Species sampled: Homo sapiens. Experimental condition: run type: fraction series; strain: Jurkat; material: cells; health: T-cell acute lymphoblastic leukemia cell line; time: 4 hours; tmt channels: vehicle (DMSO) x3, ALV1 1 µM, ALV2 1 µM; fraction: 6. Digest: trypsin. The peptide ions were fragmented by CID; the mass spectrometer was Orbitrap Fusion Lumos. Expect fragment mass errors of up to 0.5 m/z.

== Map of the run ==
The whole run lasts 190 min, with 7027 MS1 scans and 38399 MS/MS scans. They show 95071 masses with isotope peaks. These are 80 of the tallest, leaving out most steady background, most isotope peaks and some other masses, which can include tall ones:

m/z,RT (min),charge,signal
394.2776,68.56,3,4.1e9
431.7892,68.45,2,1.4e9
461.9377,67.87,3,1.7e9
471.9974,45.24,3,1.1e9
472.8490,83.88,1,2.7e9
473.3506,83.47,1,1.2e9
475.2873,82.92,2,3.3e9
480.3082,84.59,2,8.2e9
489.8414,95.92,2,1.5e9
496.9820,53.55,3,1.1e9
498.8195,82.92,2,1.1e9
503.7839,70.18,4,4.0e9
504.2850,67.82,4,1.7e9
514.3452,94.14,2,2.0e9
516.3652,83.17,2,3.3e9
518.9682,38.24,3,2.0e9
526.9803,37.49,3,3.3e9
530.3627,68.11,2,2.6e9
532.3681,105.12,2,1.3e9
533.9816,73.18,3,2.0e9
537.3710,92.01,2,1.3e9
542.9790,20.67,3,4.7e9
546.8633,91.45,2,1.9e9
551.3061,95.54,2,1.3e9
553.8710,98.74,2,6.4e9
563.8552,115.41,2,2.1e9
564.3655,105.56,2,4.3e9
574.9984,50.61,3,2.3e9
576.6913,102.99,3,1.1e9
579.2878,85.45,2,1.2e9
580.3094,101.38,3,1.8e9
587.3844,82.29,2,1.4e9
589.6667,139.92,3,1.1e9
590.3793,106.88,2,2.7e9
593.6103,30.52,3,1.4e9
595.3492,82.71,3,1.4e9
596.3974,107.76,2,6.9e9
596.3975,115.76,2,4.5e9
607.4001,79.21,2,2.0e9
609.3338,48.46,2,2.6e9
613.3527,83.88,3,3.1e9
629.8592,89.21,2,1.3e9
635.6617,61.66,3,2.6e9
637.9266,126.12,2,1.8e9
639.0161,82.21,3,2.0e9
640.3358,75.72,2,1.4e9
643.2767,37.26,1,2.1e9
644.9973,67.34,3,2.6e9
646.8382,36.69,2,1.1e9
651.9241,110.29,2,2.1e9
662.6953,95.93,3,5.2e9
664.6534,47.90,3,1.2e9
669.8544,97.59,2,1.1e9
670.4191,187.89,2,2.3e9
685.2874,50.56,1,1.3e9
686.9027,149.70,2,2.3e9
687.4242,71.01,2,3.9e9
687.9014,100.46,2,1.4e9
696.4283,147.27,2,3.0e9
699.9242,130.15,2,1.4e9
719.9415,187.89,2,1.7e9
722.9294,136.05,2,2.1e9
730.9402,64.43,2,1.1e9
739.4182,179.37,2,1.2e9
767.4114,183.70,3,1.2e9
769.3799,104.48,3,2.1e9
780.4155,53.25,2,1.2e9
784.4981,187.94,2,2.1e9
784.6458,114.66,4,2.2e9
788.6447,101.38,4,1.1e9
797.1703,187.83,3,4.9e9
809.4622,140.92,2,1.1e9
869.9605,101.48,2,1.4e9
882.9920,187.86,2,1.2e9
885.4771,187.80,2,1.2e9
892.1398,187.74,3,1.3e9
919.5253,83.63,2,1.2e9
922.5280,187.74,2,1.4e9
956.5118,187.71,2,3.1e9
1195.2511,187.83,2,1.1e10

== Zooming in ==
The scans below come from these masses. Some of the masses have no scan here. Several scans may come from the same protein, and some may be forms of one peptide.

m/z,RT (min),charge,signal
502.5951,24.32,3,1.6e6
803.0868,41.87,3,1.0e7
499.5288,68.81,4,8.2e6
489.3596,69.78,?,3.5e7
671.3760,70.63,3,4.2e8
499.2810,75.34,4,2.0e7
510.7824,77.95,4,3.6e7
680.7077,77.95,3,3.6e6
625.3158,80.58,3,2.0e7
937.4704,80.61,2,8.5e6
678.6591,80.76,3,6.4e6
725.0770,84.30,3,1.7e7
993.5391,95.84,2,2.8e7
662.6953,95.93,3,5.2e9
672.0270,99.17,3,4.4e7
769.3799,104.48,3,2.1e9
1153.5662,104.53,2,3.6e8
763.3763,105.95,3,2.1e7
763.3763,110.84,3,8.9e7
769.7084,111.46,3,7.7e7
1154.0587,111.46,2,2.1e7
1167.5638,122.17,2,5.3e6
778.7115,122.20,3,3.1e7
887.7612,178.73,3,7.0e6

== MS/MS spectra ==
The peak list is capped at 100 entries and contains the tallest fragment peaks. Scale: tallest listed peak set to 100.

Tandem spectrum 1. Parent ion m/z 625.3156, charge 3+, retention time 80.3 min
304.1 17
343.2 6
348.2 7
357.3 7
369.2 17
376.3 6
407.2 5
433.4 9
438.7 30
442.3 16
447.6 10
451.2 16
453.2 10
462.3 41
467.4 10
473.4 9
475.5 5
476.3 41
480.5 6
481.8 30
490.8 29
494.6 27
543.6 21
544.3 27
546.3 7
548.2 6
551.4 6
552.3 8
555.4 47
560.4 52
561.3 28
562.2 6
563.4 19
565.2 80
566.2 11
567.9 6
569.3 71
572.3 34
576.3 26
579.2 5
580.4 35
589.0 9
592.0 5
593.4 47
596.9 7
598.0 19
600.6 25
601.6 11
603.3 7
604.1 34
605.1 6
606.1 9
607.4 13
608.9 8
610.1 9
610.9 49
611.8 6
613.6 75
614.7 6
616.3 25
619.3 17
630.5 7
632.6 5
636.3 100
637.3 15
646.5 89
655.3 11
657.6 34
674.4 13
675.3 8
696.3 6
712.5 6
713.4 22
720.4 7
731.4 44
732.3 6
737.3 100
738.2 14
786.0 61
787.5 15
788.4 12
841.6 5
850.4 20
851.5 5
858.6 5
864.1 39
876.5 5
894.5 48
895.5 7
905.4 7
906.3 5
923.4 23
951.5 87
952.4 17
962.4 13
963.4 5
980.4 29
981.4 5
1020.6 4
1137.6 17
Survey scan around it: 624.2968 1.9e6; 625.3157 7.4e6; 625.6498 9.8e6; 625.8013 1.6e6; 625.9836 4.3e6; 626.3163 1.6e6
Ranked matches: {"[+229.1629]-IVTSTYGWTANM[+15.9949]ER": "high, 99%"}
Source protein: Heat shock protein HSP 90-beta (HSP90AB1, P08238) (or a close relative)
Ions assigned:
304.1  y2
343.2  b1
369.2  y6++
442.3  b2
451.2  y3
453.2  y7-H2O++
462.3  y7++
467.4  b7-H2O++
476.3  b7++
490.8  y8++
548.2  y4-NH3
560.4  b8-H2O++
563.4  y9-H2O++
565.2  y4
566.2  y4 M+1
569.3  b8++
572.3  y9++
610.9  b9-H2O++
636.3  y5
637.3  y5 M+1
646.5  b10-H2O++
655.3  b10++
712.5  b11++
713.4  b5-H2O
731.4  b5
732.3  b5 M+1
737.3  y6
738.2  y6 M+1
786.0  b12++
850.4  b13++
876.5  b6-H2O
894.5  b6
895.5  b6 M+1
905.4  y7-H2O
906.3  y7-H2O M+1
923.4  y7
951.5  b7
952.4  b7 M+1
980.4  y8
981.4  y8 M+1
1137.6  b8

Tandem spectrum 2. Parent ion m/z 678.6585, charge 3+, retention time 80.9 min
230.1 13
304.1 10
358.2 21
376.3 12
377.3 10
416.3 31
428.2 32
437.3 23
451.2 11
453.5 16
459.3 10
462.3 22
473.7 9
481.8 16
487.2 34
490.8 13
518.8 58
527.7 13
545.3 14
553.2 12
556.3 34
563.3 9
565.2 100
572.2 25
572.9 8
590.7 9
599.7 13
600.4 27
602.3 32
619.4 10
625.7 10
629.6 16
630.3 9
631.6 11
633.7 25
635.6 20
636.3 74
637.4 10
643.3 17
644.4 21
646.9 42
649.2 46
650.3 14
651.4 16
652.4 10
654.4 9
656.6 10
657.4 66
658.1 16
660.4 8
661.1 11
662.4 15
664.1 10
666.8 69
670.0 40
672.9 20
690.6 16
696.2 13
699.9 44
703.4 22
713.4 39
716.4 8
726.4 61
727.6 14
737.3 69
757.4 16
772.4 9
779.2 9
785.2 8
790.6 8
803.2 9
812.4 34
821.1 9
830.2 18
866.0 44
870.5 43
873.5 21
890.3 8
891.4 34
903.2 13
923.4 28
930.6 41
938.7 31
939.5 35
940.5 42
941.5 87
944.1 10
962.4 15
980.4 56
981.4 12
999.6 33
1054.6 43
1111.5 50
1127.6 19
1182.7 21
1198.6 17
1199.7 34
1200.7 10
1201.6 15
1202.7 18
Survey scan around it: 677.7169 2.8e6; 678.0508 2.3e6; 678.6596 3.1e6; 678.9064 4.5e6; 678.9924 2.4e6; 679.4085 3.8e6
Against scan 1, the neutral mass is about 160.03 Da heavier. Shared peaks include scan 1's y4, y5, y6, y7, y7++, y8, y8++ and y9++. Shifted by that mass, divided by the ion's charge: scan 1's b2 to 602.3 (b3 here), b5 to 891.4 (b6 here), b6 to 1054.6 (b7 here), b7 to 1111.5 (b8 here), b7++ to 556.3 (b8++ here).
Ranked matches: {"[+229.1629]-C[+57.0215]IVTSTYGWTANM[+15.9949]ER": "high, 99%"}
Source protein: Heat shock protein HSP 90-beta (HSP90AB1, P08238) (or a close relative)
Ions assigned:
304.1  y2
451.2  y3
462.3  y7++
490.8  y8++
518.8  b7-H2O++
527.7  b7++
556.3  b8++
565.2  y4
572.2  y9++
602.3  b3
636.3  y5
637.4  y5 M+1
649.2  b9++
672.9  precursor-H2O+++
699.9  b10++
703.4  b4
726.4  b11-H2O++
737.3  y6
772.4  b5-H2O
866.0  b13++
873.5  b6-H2O
891.4  b6
923.4  y7
930.6  b14++
980.4  y8
981.4  y8 M+1
1054.6  b7
1111.5  b8

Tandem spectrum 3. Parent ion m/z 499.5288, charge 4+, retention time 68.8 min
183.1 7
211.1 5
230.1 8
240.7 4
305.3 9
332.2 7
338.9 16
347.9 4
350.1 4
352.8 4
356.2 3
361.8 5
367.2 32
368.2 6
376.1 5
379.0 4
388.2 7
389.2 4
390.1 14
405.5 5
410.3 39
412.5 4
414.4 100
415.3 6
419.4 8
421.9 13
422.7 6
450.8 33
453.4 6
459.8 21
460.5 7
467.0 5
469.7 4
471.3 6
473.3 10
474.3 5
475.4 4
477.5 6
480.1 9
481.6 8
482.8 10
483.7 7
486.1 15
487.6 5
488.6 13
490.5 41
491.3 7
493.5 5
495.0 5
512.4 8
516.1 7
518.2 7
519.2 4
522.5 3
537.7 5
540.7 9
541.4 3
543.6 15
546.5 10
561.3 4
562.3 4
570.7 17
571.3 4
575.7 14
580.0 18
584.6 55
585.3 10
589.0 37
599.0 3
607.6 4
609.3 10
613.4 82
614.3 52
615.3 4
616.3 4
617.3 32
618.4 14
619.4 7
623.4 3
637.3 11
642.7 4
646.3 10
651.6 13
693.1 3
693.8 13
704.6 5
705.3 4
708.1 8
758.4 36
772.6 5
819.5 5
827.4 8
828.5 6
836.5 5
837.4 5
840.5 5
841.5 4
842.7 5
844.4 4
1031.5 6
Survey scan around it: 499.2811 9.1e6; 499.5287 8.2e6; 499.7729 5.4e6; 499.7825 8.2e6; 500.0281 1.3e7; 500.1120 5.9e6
Ranked matches: {"[+229.1629]-HLEIN[-17.0265]PDHPIVETLR": "medium, 75%"}
Source protein: Heat shock protein HSP 90-beta (HSP90AB1, P08238), if the peptide is right
Ions assigned:
305.3  b3++
367.2  b1
368.2  b1 M+1
410.3  b5++
414.4  y7++
480.1  b2
482.8  y8++
518.2  y4
540.7  y9++
543.6  y14+++
575.7  b8-H2O++
580.0  y10-H2O++
584.6  b8++
589.0  y10++
609.3  b3
617.3  y5
618.4  y5 M+1
637.3  y11++
693.8  y12++
758.4  y13++
819.5  b5
827.4  y7
1031.5  b7

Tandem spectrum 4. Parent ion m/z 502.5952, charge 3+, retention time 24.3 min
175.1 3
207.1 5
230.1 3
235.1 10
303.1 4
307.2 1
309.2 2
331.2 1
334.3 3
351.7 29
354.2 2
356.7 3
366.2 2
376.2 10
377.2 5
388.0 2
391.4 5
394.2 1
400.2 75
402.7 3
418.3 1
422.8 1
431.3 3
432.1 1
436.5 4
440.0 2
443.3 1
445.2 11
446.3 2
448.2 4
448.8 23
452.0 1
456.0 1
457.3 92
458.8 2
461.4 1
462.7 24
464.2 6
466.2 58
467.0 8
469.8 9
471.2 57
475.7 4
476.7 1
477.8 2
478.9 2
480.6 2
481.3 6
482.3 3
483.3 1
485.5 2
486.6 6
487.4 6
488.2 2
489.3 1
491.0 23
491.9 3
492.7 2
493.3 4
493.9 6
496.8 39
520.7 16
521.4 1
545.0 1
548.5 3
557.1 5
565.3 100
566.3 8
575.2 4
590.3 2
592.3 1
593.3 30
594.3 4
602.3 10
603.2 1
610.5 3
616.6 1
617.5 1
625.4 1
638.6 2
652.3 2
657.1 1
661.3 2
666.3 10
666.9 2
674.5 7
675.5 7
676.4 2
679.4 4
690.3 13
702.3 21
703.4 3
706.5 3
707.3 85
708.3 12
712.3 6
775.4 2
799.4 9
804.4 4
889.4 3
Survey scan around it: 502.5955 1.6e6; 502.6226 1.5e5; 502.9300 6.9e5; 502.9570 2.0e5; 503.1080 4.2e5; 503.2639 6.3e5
Ranked matches: {"[+229.1629]-FSENPHVYQR": "high, 99%"}
Source protein: RNA/RNP complex-1-interacting phosphatase (DUSP11, O75319)
Ions assigned:
175.1  y1
235.1  y5+++
303.1  y2
351.7  y5++
400.2  y6++
457.3  y7++
462.7  b6-NH3++ or b6-H2O++
464.2  b2
466.2  y3
467.0  y3 M+1
471.2  b6++
496.8  precursor-H2O+++
520.7  b7++
575.2  b3-H2O
593.3  b3
594.3  b3 M+1
602.3  b8++
666.3  b9++
690.3  b4-NH3
702.3  y5
703.4  y5 M+1
707.3  b4
708.3  b4 M+1
799.4  y6
804.4  b5

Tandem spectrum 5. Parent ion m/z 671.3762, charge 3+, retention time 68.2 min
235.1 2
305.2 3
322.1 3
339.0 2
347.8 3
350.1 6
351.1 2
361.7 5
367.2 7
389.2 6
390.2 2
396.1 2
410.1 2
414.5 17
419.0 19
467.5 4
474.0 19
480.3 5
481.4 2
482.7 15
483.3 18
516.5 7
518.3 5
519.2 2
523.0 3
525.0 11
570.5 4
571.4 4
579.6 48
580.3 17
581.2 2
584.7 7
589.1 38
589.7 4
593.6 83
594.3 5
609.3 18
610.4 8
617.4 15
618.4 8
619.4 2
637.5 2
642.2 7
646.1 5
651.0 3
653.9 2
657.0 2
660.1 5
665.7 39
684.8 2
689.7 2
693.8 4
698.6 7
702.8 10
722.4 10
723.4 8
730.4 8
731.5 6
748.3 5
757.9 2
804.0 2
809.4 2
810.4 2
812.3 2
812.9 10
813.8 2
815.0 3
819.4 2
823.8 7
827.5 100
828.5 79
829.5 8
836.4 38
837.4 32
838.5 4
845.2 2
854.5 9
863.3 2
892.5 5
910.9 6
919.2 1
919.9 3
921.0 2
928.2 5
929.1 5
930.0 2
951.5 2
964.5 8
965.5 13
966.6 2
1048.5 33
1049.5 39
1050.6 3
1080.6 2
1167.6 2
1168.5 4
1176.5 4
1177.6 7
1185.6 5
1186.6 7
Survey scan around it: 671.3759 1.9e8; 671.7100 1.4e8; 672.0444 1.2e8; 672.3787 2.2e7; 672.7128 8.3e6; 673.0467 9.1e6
Ranked matches: {"[+229.1629]-HLEINPDHPIVETLR": "high, 99%"}
Source protein: Heat shock protein HSP 90-beta (HSP90AB1, P08238)
Ions assigned:
361.7  b4++
367.2  b1
389.2  y3
390.2  y3 M+1
414.5  y7++
419.0  b5++
474.0  y8-H2O++
480.3  b2
481.4  b2 M+1
482.7  y8++
518.3  y4
519.2  y4 M+1
525.0  b7++
580.3  y10-NH3++ or y10-H2O++
589.1  y10++
593.6  b8++
609.3  b3
610.4  b3 M+1
617.4  y5
618.4  y5 M+1
665.7  precursor-H2O+++
702.8  y12++
722.4  b4
730.4  y6
812.9  b12++
819.4  b5-NH3
827.5  y7
836.4  b5
854.5  b13-NH3++ or b13-H2O++
964.5  y8
1048.5  b7
1168.5  b8-NH3
1185.6  b8

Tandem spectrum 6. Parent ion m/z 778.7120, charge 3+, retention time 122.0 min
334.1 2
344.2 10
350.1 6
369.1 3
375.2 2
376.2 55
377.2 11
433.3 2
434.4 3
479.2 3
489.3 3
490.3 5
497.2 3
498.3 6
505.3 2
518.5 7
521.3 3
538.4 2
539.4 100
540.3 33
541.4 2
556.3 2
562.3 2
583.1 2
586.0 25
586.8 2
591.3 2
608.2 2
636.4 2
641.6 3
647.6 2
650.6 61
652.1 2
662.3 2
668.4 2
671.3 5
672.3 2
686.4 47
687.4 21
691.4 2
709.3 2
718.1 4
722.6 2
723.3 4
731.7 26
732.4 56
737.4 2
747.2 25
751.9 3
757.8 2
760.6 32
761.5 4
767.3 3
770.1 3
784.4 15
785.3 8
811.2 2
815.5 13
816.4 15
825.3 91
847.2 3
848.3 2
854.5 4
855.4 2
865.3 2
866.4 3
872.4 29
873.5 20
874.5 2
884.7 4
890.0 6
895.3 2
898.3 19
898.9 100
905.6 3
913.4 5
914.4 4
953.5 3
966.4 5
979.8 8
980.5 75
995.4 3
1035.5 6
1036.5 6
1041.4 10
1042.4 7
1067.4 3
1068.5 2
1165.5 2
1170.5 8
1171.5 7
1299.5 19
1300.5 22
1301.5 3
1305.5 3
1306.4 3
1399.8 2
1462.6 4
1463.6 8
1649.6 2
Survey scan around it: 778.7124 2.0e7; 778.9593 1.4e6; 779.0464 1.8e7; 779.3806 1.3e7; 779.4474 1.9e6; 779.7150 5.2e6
Ranked matches: {"[+229.1629]-NPDDIT[+27.9949]QEEYGEFYK[+229.1629]": "fairly high, 90%"}
Source protein: Heat shock protein HSP 90-beta (HSP90AB1, P08238)
Ions assigned:
344.2  b1
376.2  y1
377.2  y1 M+1
539.4  y2
540.3  y2 M+1
556.3  b3
586.0  b8++
650.6  b9++
668.4  y3-H2O
671.3  b4
672.3  b4 M+1
686.4  y3
687.4  y3 M+1
731.7  b10++
760.6  b11++
784.4  b5
785.3  b5 M+1
815.5  y4
825.3  b12++
854.5  y5-H2O
872.4  y5
873.5  y5 M+1
898.3  b13++
913.4  b6
914.4  b6 M+1
979.8  b14++
1035.5  y6
1041.4  b7
1042.4  b7 M+1
1170.5  b8
1171.5  b8 M+1
1299.5  b9
1462.6  b10

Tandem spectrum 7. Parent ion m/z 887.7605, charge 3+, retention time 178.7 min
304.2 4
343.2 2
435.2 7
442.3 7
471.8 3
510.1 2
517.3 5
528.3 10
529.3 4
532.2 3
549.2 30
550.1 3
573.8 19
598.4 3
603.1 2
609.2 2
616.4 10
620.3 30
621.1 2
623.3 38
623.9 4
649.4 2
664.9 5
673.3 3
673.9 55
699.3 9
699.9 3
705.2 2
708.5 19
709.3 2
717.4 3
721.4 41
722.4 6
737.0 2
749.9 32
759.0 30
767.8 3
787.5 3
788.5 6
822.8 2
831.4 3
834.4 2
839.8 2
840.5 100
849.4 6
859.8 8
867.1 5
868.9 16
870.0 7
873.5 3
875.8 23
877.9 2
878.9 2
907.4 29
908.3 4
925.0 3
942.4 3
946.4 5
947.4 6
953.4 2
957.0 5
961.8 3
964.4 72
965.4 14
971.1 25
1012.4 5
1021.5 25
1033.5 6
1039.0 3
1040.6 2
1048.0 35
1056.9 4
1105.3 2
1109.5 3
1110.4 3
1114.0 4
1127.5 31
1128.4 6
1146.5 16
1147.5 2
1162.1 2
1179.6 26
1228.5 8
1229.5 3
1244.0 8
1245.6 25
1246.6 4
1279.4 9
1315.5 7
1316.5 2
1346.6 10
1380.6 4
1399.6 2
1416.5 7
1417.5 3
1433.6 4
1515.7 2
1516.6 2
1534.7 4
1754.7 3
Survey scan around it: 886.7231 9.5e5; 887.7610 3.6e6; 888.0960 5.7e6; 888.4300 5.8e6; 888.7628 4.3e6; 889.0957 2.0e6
Compared with scan 1, this peptide measures about 787.33 Da heavier. Shared peaks include scan 1's b1, b2 and y2. Moved by the same mass, divided by the ion's charge: that scan's b12++ to 1179.6 (b19++ here).
Ranked matches: {"[+229.1629]-LVSSPC[+57.0215]C[+57.0215]IVTSTYGWTANMER": "high, 99%"}
Source protein: Heat shock protein HSP 90-beta (HSP90AB1, P08238)
Ions assigned:
304.2  y2
343.2  b1
435.2  y3
442.3  b2
532.2  y4-NH3
549.2  y4
550.1  y4 M+1
573.8  b8++
598.4  b4-H2O
616.4  b4
620.3  y5
621.1  y5 M+1
623.3  b9++
673.9  b10++
708.5  b11-H2O++
717.4  b11++
721.4  y6
722.4  y6 M+1
840.5  b13-H2O++
849.4  b13++
868.9  b14-H2O++
873.5  b6
877.9  b14++
907.4  y7
908.3  y7 M+1
946.4  y8-H2O
947.4  y8-NH3
964.4  y8
965.4  y8 M+1
971.1  b15++
1021.5  b16++
1033.5  b7
1048.0  b17-H2O++
1109.5  y9-H2O
1114.0  b18++
1127.5  y9
1128.4  y9 M+1
1146.5  b8
1147.5  b8 M+1
1179.6  b19++
1228.5  y10
1229.5  y10 M+1
1245.6  b9
1246.6  b9 M+1
1315.5  y11
1316.5  y11 M+1
1346.6  b10
1399.6  y12-NH3
1416.5  y12
1417.5  y12 M+1
1433.6  b11
1515.7  y13
1534.7  b12

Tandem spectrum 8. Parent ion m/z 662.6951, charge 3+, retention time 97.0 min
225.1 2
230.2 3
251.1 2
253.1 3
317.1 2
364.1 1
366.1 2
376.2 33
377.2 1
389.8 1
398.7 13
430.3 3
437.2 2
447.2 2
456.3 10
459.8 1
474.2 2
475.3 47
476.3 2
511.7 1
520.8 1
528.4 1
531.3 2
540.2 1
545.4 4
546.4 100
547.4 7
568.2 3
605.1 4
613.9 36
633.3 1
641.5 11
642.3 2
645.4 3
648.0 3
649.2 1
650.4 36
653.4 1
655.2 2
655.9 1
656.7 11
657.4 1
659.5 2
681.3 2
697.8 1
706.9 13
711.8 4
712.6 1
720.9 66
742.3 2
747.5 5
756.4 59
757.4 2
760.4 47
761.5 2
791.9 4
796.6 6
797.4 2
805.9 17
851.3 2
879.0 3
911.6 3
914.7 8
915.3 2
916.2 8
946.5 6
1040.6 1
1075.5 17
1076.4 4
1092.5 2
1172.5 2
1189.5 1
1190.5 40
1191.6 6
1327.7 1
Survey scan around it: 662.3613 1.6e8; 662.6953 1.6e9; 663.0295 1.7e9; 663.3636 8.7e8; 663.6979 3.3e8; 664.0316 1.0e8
Ranked matches: {"[+229.1629]-SLTNDWEDHLAVK[+229.1629]": "high, 99%"}
Source protein: Heat shock protein HSP 90-beta (HSP90AB1, P08238) (or a close relative)
Ions assigned:
376.2  y1
377.2  y1 M+1
398.7  y5++
430.3  b2
456.3  y6++
475.3  y2
476.3  y2 M+1
546.4  y3
547.4  y3 M+1
613.9  y8++
641.5  y4-H2O
645.4  b4
656.7  precursor-H2O+++
659.5  y4
711.8  b10-H2O++
720.9  b10++
747.5  b11-H2O++
756.4  b11++
760.4  b5
761.5  b5 M+1
796.6  y5
805.9  b12++
911.6  y6
946.5  b6
1040.6  y7
1075.5  b7
1076.4  b7 M+1
1190.5  b8
1191.6  b8 M+1

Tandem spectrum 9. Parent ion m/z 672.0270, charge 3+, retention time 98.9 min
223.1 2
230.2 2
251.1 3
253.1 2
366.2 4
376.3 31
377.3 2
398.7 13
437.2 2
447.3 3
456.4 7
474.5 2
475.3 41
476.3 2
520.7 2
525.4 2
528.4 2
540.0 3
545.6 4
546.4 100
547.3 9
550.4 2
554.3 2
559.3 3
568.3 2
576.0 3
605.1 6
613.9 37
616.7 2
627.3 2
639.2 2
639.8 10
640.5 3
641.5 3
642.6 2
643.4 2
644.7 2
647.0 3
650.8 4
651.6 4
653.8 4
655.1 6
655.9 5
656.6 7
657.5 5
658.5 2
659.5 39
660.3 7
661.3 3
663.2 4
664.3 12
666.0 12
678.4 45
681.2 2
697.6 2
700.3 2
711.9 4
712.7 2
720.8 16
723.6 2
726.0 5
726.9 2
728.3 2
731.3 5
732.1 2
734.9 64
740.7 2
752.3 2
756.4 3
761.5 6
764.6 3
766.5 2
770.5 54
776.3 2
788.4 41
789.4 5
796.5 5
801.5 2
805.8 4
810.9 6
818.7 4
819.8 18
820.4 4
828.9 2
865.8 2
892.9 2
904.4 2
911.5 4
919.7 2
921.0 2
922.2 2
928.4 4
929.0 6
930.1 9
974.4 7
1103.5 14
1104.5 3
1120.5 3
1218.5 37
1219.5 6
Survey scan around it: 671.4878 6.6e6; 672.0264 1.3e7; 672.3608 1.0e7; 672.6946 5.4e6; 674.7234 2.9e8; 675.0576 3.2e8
Relative to scan 8, this peptide measures about 28.00 Da heavier. The peaks in common include scan 8's y2, y3, y4, y5, y5++, y6, y6++ and y8++. Moved by the same mass, divided by the ion's charge: scan 8's b5 to 788.4, b6 to 974.4, b7 to 1103.5, b8 to 1218.5, b10++ to 734.9.
Ranked matches: {"[+229.1629]-S[+27.9949]LTNDWEDHLAVK[+229.1629]": "low, 55%", "[+229.1629]-SLT[+27.9949]NDWEDHLAVK[+229.1629]": "very low, 35%"}
Source protein: Heat shock protein HSP 90-beta (HSP90AB1, P08238) (or a close relative)
Ions assigned (best match):
376.3  y1
377.3  y1 M+1
398.7  y5++
456.4  y6++
475.3  y2
476.3  y2 M+1
546.4  y3
547.3  y3 M+1
559.3  b3
613.9  y8++
659.5  y4
660.3  y4 M+1
666.0  precursor-H2O+++
678.4  b9++
734.9  b10++
770.5  b11++
788.4  b5
789.4  b5 M+1
796.5  y5
819.8  b12++
911.5  y6
974.4  b6
1103.5  b7
1104.5  b7 M+1
1218.5  b8
1219.5  b8 M+1

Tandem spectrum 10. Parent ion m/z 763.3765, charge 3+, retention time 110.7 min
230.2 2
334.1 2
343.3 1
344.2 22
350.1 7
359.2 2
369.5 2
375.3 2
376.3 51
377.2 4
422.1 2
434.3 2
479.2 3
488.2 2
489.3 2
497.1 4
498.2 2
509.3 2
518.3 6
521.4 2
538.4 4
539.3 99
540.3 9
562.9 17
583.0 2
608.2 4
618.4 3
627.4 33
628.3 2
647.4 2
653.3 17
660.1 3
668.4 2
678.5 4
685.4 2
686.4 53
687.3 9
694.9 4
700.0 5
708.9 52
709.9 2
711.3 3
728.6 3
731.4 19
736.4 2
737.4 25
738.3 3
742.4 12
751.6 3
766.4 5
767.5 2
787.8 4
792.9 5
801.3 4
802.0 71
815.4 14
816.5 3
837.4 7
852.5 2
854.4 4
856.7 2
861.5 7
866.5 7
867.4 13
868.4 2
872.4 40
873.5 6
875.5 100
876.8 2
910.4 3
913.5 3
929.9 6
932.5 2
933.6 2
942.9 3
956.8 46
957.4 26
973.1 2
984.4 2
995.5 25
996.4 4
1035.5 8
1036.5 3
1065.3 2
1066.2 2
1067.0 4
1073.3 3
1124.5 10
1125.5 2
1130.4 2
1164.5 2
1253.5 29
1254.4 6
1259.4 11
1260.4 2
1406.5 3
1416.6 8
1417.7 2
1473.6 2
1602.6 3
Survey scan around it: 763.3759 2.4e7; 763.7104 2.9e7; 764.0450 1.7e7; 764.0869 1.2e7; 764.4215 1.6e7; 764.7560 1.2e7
Compared with scan 6, this peptide measures about 46.01 Da lighter. The peaks in common include that scan's b1, y1, y2, y3, y4, y5 and y6. Shifted by that mass, divided by the ion's charge: that scan's b6 to 867.4, b7 to 995.5, b8 to 1124.5, b8++ to 562.9, b9 to 1253.5.
Ranked matches: {"[+229.1629]-NPDD[-18.0106]ITQEEYGEFYK[+229.1629]": "medium, 75%", "[+229.1629]-NPD[-18.0106]DITQEEYGEFYK[+229.1629]": "very low, 10%"}
Source protein: Heat shock protein HSP 90-beta (HSP90AB1, P08238)
Ions assigned (best match):
344.2  b1
376.3  y1
377.2  y1 M+1
518.3  y6++
539.3  y2
540.3  y2 M+1
562.9  b8++
583.0  y7++
627.4  b9++
647.4  y8++
653.3  b4
686.4  y3
687.3  y3 M+1
708.9  b10++
711.3  y9++
737.4  b11++
766.4  b5
767.5  b5 M+1
792.9  b12-H2O++
802.0  b12++
815.4  y4
816.5  y4 M+1
854.4  y5-H2O
867.4  b6
868.4  b6 M+1
872.4  y5
873.5  y5 M+1
875.5  b13++
956.8  b14++
995.5  b7
996.4  b7 M+1
1035.5  y6
1036.5  y6 M+1
1124.5  b8
1125.5  b8 M+1
1164.5  y7
1253.5  b9
1254.4  b9 M+1
1416.6  b10
1417.7  b10 M+1
1473.6  b11
1602.6  b12

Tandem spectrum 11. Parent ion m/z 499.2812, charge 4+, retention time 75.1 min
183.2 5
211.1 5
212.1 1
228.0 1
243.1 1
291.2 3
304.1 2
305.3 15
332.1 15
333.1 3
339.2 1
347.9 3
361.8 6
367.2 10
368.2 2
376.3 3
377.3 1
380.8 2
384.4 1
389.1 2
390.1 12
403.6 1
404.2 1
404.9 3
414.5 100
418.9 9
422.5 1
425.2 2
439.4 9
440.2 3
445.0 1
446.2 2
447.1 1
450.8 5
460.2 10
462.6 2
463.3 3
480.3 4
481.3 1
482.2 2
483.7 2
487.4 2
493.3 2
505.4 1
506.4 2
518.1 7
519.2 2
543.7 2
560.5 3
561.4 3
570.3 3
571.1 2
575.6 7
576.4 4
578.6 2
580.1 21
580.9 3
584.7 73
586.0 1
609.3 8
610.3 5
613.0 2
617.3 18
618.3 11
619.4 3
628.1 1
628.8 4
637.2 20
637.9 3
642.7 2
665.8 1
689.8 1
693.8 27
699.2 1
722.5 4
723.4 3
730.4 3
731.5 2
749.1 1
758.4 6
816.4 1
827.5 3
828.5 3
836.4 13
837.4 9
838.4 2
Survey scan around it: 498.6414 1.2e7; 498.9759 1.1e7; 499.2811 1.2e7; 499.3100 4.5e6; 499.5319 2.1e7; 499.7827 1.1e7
Against scan 5, the neutral mass is about 18.01 Da lighter. The peaks in common include scan 5's b4, b5, b5++, y3, y5, y6, y7 and y7++. Shifted by that mass, divided by the ion's charge: scan 5's b8++ to 584.7, y10++ to 580.1, y12++ to 693.8.
Ranked matches: {"[+229.1629]-HLEINPD[-18.0106]HPIVETLR": "fairly high, 85%"}
Source protein: Heat shock protein HSP 90-beta (HSP90AB1, P08238)
Ions assigned:
305.3  b3++
367.2  b1
368.2  b1 M+1
389.1  y3
390.1  b8+++
414.5  y7++
418.9  b5++
460.2  b10+++
480.3  b2
481.3  b2 M+1
580.1  y10++
584.7  b8++
609.3  b3
617.3  y5
637.2  y11++
693.8  y12++
722.5  b4
730.4  y6
731.5  y6 M+1
827.5  y7
836.4  b5

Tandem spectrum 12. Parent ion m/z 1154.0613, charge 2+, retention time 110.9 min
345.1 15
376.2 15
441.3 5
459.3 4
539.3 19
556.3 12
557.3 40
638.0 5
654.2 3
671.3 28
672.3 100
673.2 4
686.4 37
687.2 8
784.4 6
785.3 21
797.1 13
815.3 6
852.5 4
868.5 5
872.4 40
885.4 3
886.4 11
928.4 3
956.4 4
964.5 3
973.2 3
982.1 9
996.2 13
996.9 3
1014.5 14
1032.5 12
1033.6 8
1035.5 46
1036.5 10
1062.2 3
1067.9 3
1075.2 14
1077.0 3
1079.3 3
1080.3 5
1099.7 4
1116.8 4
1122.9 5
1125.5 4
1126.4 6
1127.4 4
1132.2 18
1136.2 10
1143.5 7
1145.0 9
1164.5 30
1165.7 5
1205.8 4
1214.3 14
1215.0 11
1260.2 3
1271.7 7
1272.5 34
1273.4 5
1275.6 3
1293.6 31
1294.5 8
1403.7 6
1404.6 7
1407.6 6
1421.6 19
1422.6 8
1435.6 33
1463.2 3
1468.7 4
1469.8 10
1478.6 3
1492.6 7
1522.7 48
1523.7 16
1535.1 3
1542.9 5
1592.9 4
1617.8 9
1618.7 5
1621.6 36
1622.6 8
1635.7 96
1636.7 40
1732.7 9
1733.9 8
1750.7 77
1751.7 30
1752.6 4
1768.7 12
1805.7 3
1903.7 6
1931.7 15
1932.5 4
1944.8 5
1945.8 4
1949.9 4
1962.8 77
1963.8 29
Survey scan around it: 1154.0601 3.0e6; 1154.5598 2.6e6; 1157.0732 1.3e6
Against scan 6, this peptide measures about 27.01 Da lighter. The peaks in common include scan 6's y1, y2, y3, y4, y5 and y6. Moved by the same mass: scan 6's b6 to 886.4, b7 to 1014.5, b8 to 1143.5, b9 to 1272.5, b10 to 1435.6.
Ranked matches: {"[+229.1629]-N[+0.9840]PDDITQEEYGEFYK[+229.1629]": "high, 98%"}
Source protein: Heat shock protein HSP 90-beta (HSP90AB1, P08238)
Ions assigned:
345.1  b1
376.2  y1
539.3  y2
557.3  b3
654.2  b4-H2O
672.3  b4
673.2  b4 M+1
686.4  y3
687.2  y3 M+1
785.3  b5
815.3  y4
868.5  b6-H2O
872.4  y5
886.4  b6
982.1  y14++
1014.5  b7
1035.5  y6
1036.5  y6 M+1
1125.5  b8-H2O
1126.4  b8-NH3
1127.4  b8-NH3 M+1
1143.5  b8
1145.0  precursor-H2O++
1164.5  y7
1165.7  y7 M+1
1272.5  b9
1273.4  b9 M+1
1275.6  y8-H2O
1293.6  y8
1294.5  y8 M+1
1403.7  y9-H2O
1404.6  y9-NH3
1407.6  a10
1421.6  y9
1422.6  y9 M+1
1435.6  b10
1492.6  b11
1522.7  y10
1523.7  y10 M+1
1617.8  y11-H2O
1621.6  b12
1622.6  b12 M+1
1635.7  y11
1636.7  y11 M+1
1732.7  y12-H2O
1750.7  y12
1768.7  b13
1931.7  b14
1962.8  y14
1963.8  y14 M+1

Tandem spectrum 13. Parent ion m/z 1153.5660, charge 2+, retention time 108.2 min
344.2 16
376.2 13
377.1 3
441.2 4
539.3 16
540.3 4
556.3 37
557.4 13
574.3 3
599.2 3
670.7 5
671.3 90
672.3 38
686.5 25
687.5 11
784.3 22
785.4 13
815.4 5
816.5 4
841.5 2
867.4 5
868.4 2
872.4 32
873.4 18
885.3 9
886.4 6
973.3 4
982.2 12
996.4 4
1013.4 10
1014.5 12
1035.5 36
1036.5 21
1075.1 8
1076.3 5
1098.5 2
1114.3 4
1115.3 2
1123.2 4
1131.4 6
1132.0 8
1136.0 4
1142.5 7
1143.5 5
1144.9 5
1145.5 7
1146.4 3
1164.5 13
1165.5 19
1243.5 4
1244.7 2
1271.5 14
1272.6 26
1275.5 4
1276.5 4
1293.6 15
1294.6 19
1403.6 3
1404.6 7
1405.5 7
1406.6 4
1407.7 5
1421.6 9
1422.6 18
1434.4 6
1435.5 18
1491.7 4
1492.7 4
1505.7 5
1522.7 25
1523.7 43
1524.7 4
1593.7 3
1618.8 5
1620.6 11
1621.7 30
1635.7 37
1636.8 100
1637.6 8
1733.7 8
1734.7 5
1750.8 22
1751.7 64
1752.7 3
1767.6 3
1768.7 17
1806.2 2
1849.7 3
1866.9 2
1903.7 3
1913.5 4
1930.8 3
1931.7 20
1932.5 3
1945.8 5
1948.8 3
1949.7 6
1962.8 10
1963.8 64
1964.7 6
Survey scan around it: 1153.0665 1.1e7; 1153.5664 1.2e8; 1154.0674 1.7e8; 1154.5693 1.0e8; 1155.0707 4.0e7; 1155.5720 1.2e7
Relative to scan 12, the neutral mass is about 0.99 Da lighter. Recurring here: scan 12's y7, y8, y9, y10, y11, y12, y14 and y14++.
Ranked matches: {"[+229.1629]-NPDDITQEEYGEFYK[+229.1629]": "high, 99%"}
Source protein: Heat shock protein HSP 90-beta (HSP90AB1, P08238)
Ions assigned:
344.2  b1
376.2  y1
377.1  y1 M+1
441.2  b2
539.3  y2
540.3  y2 M+1
556.3  b3
557.4  b3 M+1
671.3  b4
672.3  b4 M+1
686.5  y3
687.5  y3 M+1
784.3  b5
785.4  b5 M+1
815.4  y4
867.4  b6-H2O
872.4  y5
873.4  y5 M+1
885.3  b6
886.4  b6 M+1
982.2  y14++
996.4  b7-NH3
1013.4  b7
1035.5  y6
1036.5  y6 M+1
1142.5  b8
1143.5  b8 M+1
1164.5  y7
1271.5  b9
1275.5  y8-H2O
1293.6  y8
1403.6  y9-H2O
1404.6  y9-NH3
1405.5  y9-NH3 M+1
1421.6  y9
1491.7  b11
1492.7  b11 M+1
1505.7  y10-NH3
1522.7  y10
1618.8  y11-NH3
1620.6  b12
1635.7  y11
1733.7  y12-NH3
1734.7  y12-NH3 M+1
1750.8  y12
1930.8  b14
1945.8  y14-NH3
1962.8  y14

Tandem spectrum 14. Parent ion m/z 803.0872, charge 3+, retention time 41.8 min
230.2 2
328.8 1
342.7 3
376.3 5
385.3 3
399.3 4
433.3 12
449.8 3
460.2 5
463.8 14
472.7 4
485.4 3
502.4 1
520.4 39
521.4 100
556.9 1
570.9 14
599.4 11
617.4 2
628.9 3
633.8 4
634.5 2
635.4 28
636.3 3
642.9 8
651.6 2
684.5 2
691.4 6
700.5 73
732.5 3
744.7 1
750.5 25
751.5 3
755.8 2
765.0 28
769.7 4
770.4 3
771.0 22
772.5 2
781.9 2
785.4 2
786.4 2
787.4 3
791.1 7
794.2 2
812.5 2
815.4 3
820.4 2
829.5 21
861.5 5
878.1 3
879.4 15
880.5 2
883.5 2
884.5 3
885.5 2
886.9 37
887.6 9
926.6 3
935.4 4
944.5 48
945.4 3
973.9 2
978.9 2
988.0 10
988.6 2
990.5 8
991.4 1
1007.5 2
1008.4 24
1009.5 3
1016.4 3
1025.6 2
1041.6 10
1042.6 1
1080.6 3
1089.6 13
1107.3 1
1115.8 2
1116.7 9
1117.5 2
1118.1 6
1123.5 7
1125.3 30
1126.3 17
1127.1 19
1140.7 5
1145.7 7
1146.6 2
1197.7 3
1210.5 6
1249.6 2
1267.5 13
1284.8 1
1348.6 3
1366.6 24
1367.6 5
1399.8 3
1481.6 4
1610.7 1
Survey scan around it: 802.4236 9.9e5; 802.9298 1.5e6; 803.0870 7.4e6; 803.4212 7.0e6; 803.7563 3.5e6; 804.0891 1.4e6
Ranked matches: {"[+229.1629]-PK[+229.1629]IEDVGSDEEDDSGK[+229.1629]": "high, 99%"}
Source protein: Heat shock protein HSP 90-beta (HSP90AB1, P08238) (or a close relative)
Ions assigned:
342.7  b2++
376.3  y1
399.3  b3++
433.3  y2
463.8  b4++
520.4  y3
521.4  b5++
570.9  b6++
599.4  b7++
635.4  y4
636.3  y4 M+1
642.9  b8++
684.5  b2
691.4  b9-H2O++
700.5  b9++
750.5  y5
751.5  y5 M+1
765.0  b10++
829.5  b11++
861.5  y6-H2O
879.4  y6
880.5  y6 M+1
886.9  b12++
926.6  b4
935.4  b13-H2O++
944.5  b13++
988.0  b14++
990.5  y7-H2O
991.4  y7-H2O M+1
1008.4  y7
1009.5  y7 M+1
1016.4  b15++
1041.6  b5
1042.6  b5 M+1
1123.5  y8
1140.7  b6
1197.7  b7
1210.5  y9
1249.6  y10-H2O
1267.5  y10
1284.8  b8
1366.6  y11
1367.6  y11 M+1
1399.8  b9
1481.6  y12
1610.7  y13

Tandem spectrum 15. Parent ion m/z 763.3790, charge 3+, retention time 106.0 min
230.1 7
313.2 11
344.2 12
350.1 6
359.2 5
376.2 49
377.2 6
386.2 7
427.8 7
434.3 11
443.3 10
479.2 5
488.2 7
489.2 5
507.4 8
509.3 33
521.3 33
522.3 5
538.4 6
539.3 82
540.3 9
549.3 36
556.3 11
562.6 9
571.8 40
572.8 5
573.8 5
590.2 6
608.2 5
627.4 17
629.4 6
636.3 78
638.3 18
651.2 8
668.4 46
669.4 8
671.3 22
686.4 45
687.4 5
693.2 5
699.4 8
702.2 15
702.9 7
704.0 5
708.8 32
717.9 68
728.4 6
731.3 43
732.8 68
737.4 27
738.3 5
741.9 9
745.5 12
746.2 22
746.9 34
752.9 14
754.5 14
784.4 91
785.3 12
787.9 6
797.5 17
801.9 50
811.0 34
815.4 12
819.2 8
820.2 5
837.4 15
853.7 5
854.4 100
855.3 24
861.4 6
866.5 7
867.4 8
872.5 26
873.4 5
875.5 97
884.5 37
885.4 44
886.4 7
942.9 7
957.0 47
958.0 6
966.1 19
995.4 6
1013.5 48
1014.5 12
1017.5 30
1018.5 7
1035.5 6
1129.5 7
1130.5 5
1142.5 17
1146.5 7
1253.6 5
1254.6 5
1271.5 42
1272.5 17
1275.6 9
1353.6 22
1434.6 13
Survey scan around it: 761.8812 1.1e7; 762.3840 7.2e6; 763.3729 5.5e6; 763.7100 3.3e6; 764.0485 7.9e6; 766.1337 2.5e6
Relative to scan 13, this peptide measures about 18.00 Da lighter. Shared peaks include scan 13's b5, b6, b7, b8, b9, y1, y2 and y3. Moved by the same mass: that scan's y4 to 797.5, y5 to 854.4, y6 to 1017.5, y7 to 1146.5, y8 to 1275.6.
Ranked matches: {"[+229.1629]-NPDDITQEEYGE[-18.0106]FYK[+229.1629]": "medium, 80%"}
Source protein: Heat shock protein HSP 90-beta (HSP90AB1, P08238), if the peptide is right
Ions assigned:
344.2  b1
359.2  y1-NH3
376.2  y1
377.2  y1 M+1
427.8  y5++
443.3  b6++
507.4  b7++
509.3  y6++
521.3  y2-H2O
539.3  y2
540.3  y2 M+1
556.3  b3
571.8  b8++
627.4  b9-H2O++
629.4  y8-H2O++
636.3  b9++
638.3  y8++
668.4  y3-H2O
669.4  y3-H2O M+1
671.3  b4
686.4  y3
687.4  y3 M+1
702.2  y9++
708.8  b10-H2O++
717.9  b10++
737.4  b11-H2O++
746.2  b11++
752.9  y10++
784.4  b5
785.3  b5 M+1
797.5  y4
801.9  b12++
837.4  y5-NH3
854.4  y5
855.3  y5 M+1
875.5  b13++
885.4  b6
886.4  b6 M+1
957.0  b14++
1013.5  b7
1014.5  b7 M+1
1017.5  y6
1018.5  y6 M+1
1129.5  y7-NH3
1130.5  y7-NH3 M+1
1142.5  b8
1146.5  y7
1253.6  b9-H2O
1254.6  b9-H2O M+1
1271.5  b9
1272.5  b9 M+1
1275.6  y8
1434.6  b10

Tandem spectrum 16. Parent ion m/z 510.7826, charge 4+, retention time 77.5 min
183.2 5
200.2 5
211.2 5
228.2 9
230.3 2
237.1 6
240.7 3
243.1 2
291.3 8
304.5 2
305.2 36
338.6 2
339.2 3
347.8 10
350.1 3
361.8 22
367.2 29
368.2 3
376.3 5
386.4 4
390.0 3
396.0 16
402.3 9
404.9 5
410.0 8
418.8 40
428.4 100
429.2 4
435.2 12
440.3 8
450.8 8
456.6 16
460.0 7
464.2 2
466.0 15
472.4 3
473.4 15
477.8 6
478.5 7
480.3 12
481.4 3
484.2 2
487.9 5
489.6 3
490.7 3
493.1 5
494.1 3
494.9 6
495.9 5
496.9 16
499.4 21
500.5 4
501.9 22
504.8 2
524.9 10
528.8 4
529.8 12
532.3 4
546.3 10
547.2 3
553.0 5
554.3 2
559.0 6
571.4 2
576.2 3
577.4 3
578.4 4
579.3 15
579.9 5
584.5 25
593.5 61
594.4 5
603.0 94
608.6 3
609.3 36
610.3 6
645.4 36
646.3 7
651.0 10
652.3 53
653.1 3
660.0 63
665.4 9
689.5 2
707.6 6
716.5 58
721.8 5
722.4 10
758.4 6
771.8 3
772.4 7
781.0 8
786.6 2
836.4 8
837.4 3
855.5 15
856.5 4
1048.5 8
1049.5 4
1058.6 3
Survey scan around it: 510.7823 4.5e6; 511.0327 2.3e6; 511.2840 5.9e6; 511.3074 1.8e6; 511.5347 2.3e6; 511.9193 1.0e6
Against scan 5, the neutral mass is about 27.99 Da heavier. The peaks in common include scan 5's b3, b4, b4++, b5, b5++, b7, b7++ and b8++. Moved by the same mass, divided by the ion's charge: that scan's y4 to 546.3, y5 to 645.4, y6 to 758.4, y7 to 855.5, y7++ to 428.4.
Ranked matches: {"[+229.1629]-HLEINPDHPIVET[+27.9949]LR": "fairly high, 85%"}
Source protein: Heat shock protein HSP 90-beta (HSP90AB1, P08238)
Ions assigned:
305.2  b3++
339.2  a1
361.8  b4++
367.2  b1
368.2  b1 M+1
396.0  b8+++
402.3  y10+++
418.8  b5++
428.4  y7++
466.0  b10+++
480.3  b2
481.4  b2 M+1
496.9  y8++
524.9  b7++
546.3  y4
547.2  y4 M+1
554.3  y9++
584.5  b8-H2O++
593.5  b8++
603.0  y10++
609.3  b3
610.3  b3 M+1
645.4  y5
646.3  y5 M+1
651.0  y11-H2O++
660.0  y11++
716.5  y12++
722.4  b4
758.4  y6
781.0  y13++
836.4  b5
855.5  y7
856.5  y7 M+1
1048.5  b7
1049.5  b7 M+1

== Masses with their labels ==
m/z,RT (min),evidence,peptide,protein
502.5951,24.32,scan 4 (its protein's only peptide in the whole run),[+229.1629]-FSENPHVYQR,DUSP11 (rests on one peptide)
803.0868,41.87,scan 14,[+229.1629]-PK[+229.1629]IEDVGSDEEDDSGK[+229.1629],HSP90AB1 (or a close relative)
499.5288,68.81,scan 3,[+229.1629]-HLEIN[-17.0265]PDHPIVETLR (uncertain),"HSP90AB1, if the peptide is right"
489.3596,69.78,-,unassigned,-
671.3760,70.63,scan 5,[+229.1629]-HLEINPDHPIVETLR,HSP90AB1
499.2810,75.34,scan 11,[+229.1629]-HLEINPD[-18.0106]HPIVETLR,HSP90AB1
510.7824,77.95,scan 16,[+229.1629]-HLEINPDHPIVET[+27.9949]LR,HSP90AB1
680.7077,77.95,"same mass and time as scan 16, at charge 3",[+229.1629]-HLEINPDHPIVET[+27.9949]LR,HSP90AB1
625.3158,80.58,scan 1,[+229.1629]-IVTSTYGWTANM[+15.9949]ER,HSP90AB1 (or a close relative)
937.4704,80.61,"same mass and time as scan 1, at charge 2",[+229.1629]-IVTSTYGWTANM[+15.9949]ER,HSP90AB1 (or a close relative)
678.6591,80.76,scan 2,[+229.1629]-C[+57.0215]IVTSTYGWTANM[+15.9949]ER,HSP90AB1 (or a close relative)
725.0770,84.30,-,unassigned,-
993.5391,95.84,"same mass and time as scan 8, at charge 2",[+229.1629]-SLTNDWEDHLAVK[+229.1629],HSP90AB1 (or a close relative)
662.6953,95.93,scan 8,[+229.1629]-SLTNDWEDHLAVK[+229.1629],HSP90AB1 (or a close relative)
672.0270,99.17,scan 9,[+229.1629]-S[+27.9949]LTNDWEDHLAVK[+229.1629] (site uncertain),HSP90AB1 (or a close relative)
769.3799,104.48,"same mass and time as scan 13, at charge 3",[+229.1629]-NPDDITQEEYGEFYK[+229.1629],HSP90AB1
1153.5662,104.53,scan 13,[+229.1629]-NPDDITQEEYGEFYK[+229.1629],HSP90AB1
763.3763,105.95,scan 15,[+229.1629]-NPDDITQEEYGE[-18.0106]FYK[+229.1629] (uncertain),"HSP90AB1, if the peptide is right"
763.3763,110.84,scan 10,[+229.1629]-NPDD[-18.0106]ITQEEYGEFYK[+229.1629] (site uncertain),HSP90AB1
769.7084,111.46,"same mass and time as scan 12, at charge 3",[+229.1629]-N[+0.9840]PDDITQEEYGEFYK[+229.1629],HSP90AB1
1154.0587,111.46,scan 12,[+229.1629]-N[+0.9840]PDDITQEEYGEFYK[+229.1629],HSP90AB1
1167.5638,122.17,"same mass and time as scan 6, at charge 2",[+229.1629]-NPDDIT[+27.9949]QEEYGEFYK[+229.1629],HSP90AB1
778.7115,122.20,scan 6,[+229.1629]-NPDDIT[+27.9949]QEEYGEFYK[+229.1629],HSP90AB1
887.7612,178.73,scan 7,[+229.1629]-LVSSPC[+57.0215]C[+57.0215]IVTSTYGWTANMER,HSP90AB1

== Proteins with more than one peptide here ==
- Scans 1, 2, 5, 6, 7, 8, 9, 10, 11, 12, 13, 14 and 16: 7 peptides of Heat shock protein HSP 90-beta (HSP90AB1, P08238). These scans cover residues 248-263, 292-319, 584-604 and 625-639 of its 724 residues. 4 of the peptides could also come from a close relative. Scans 3 and 15 may belong here too.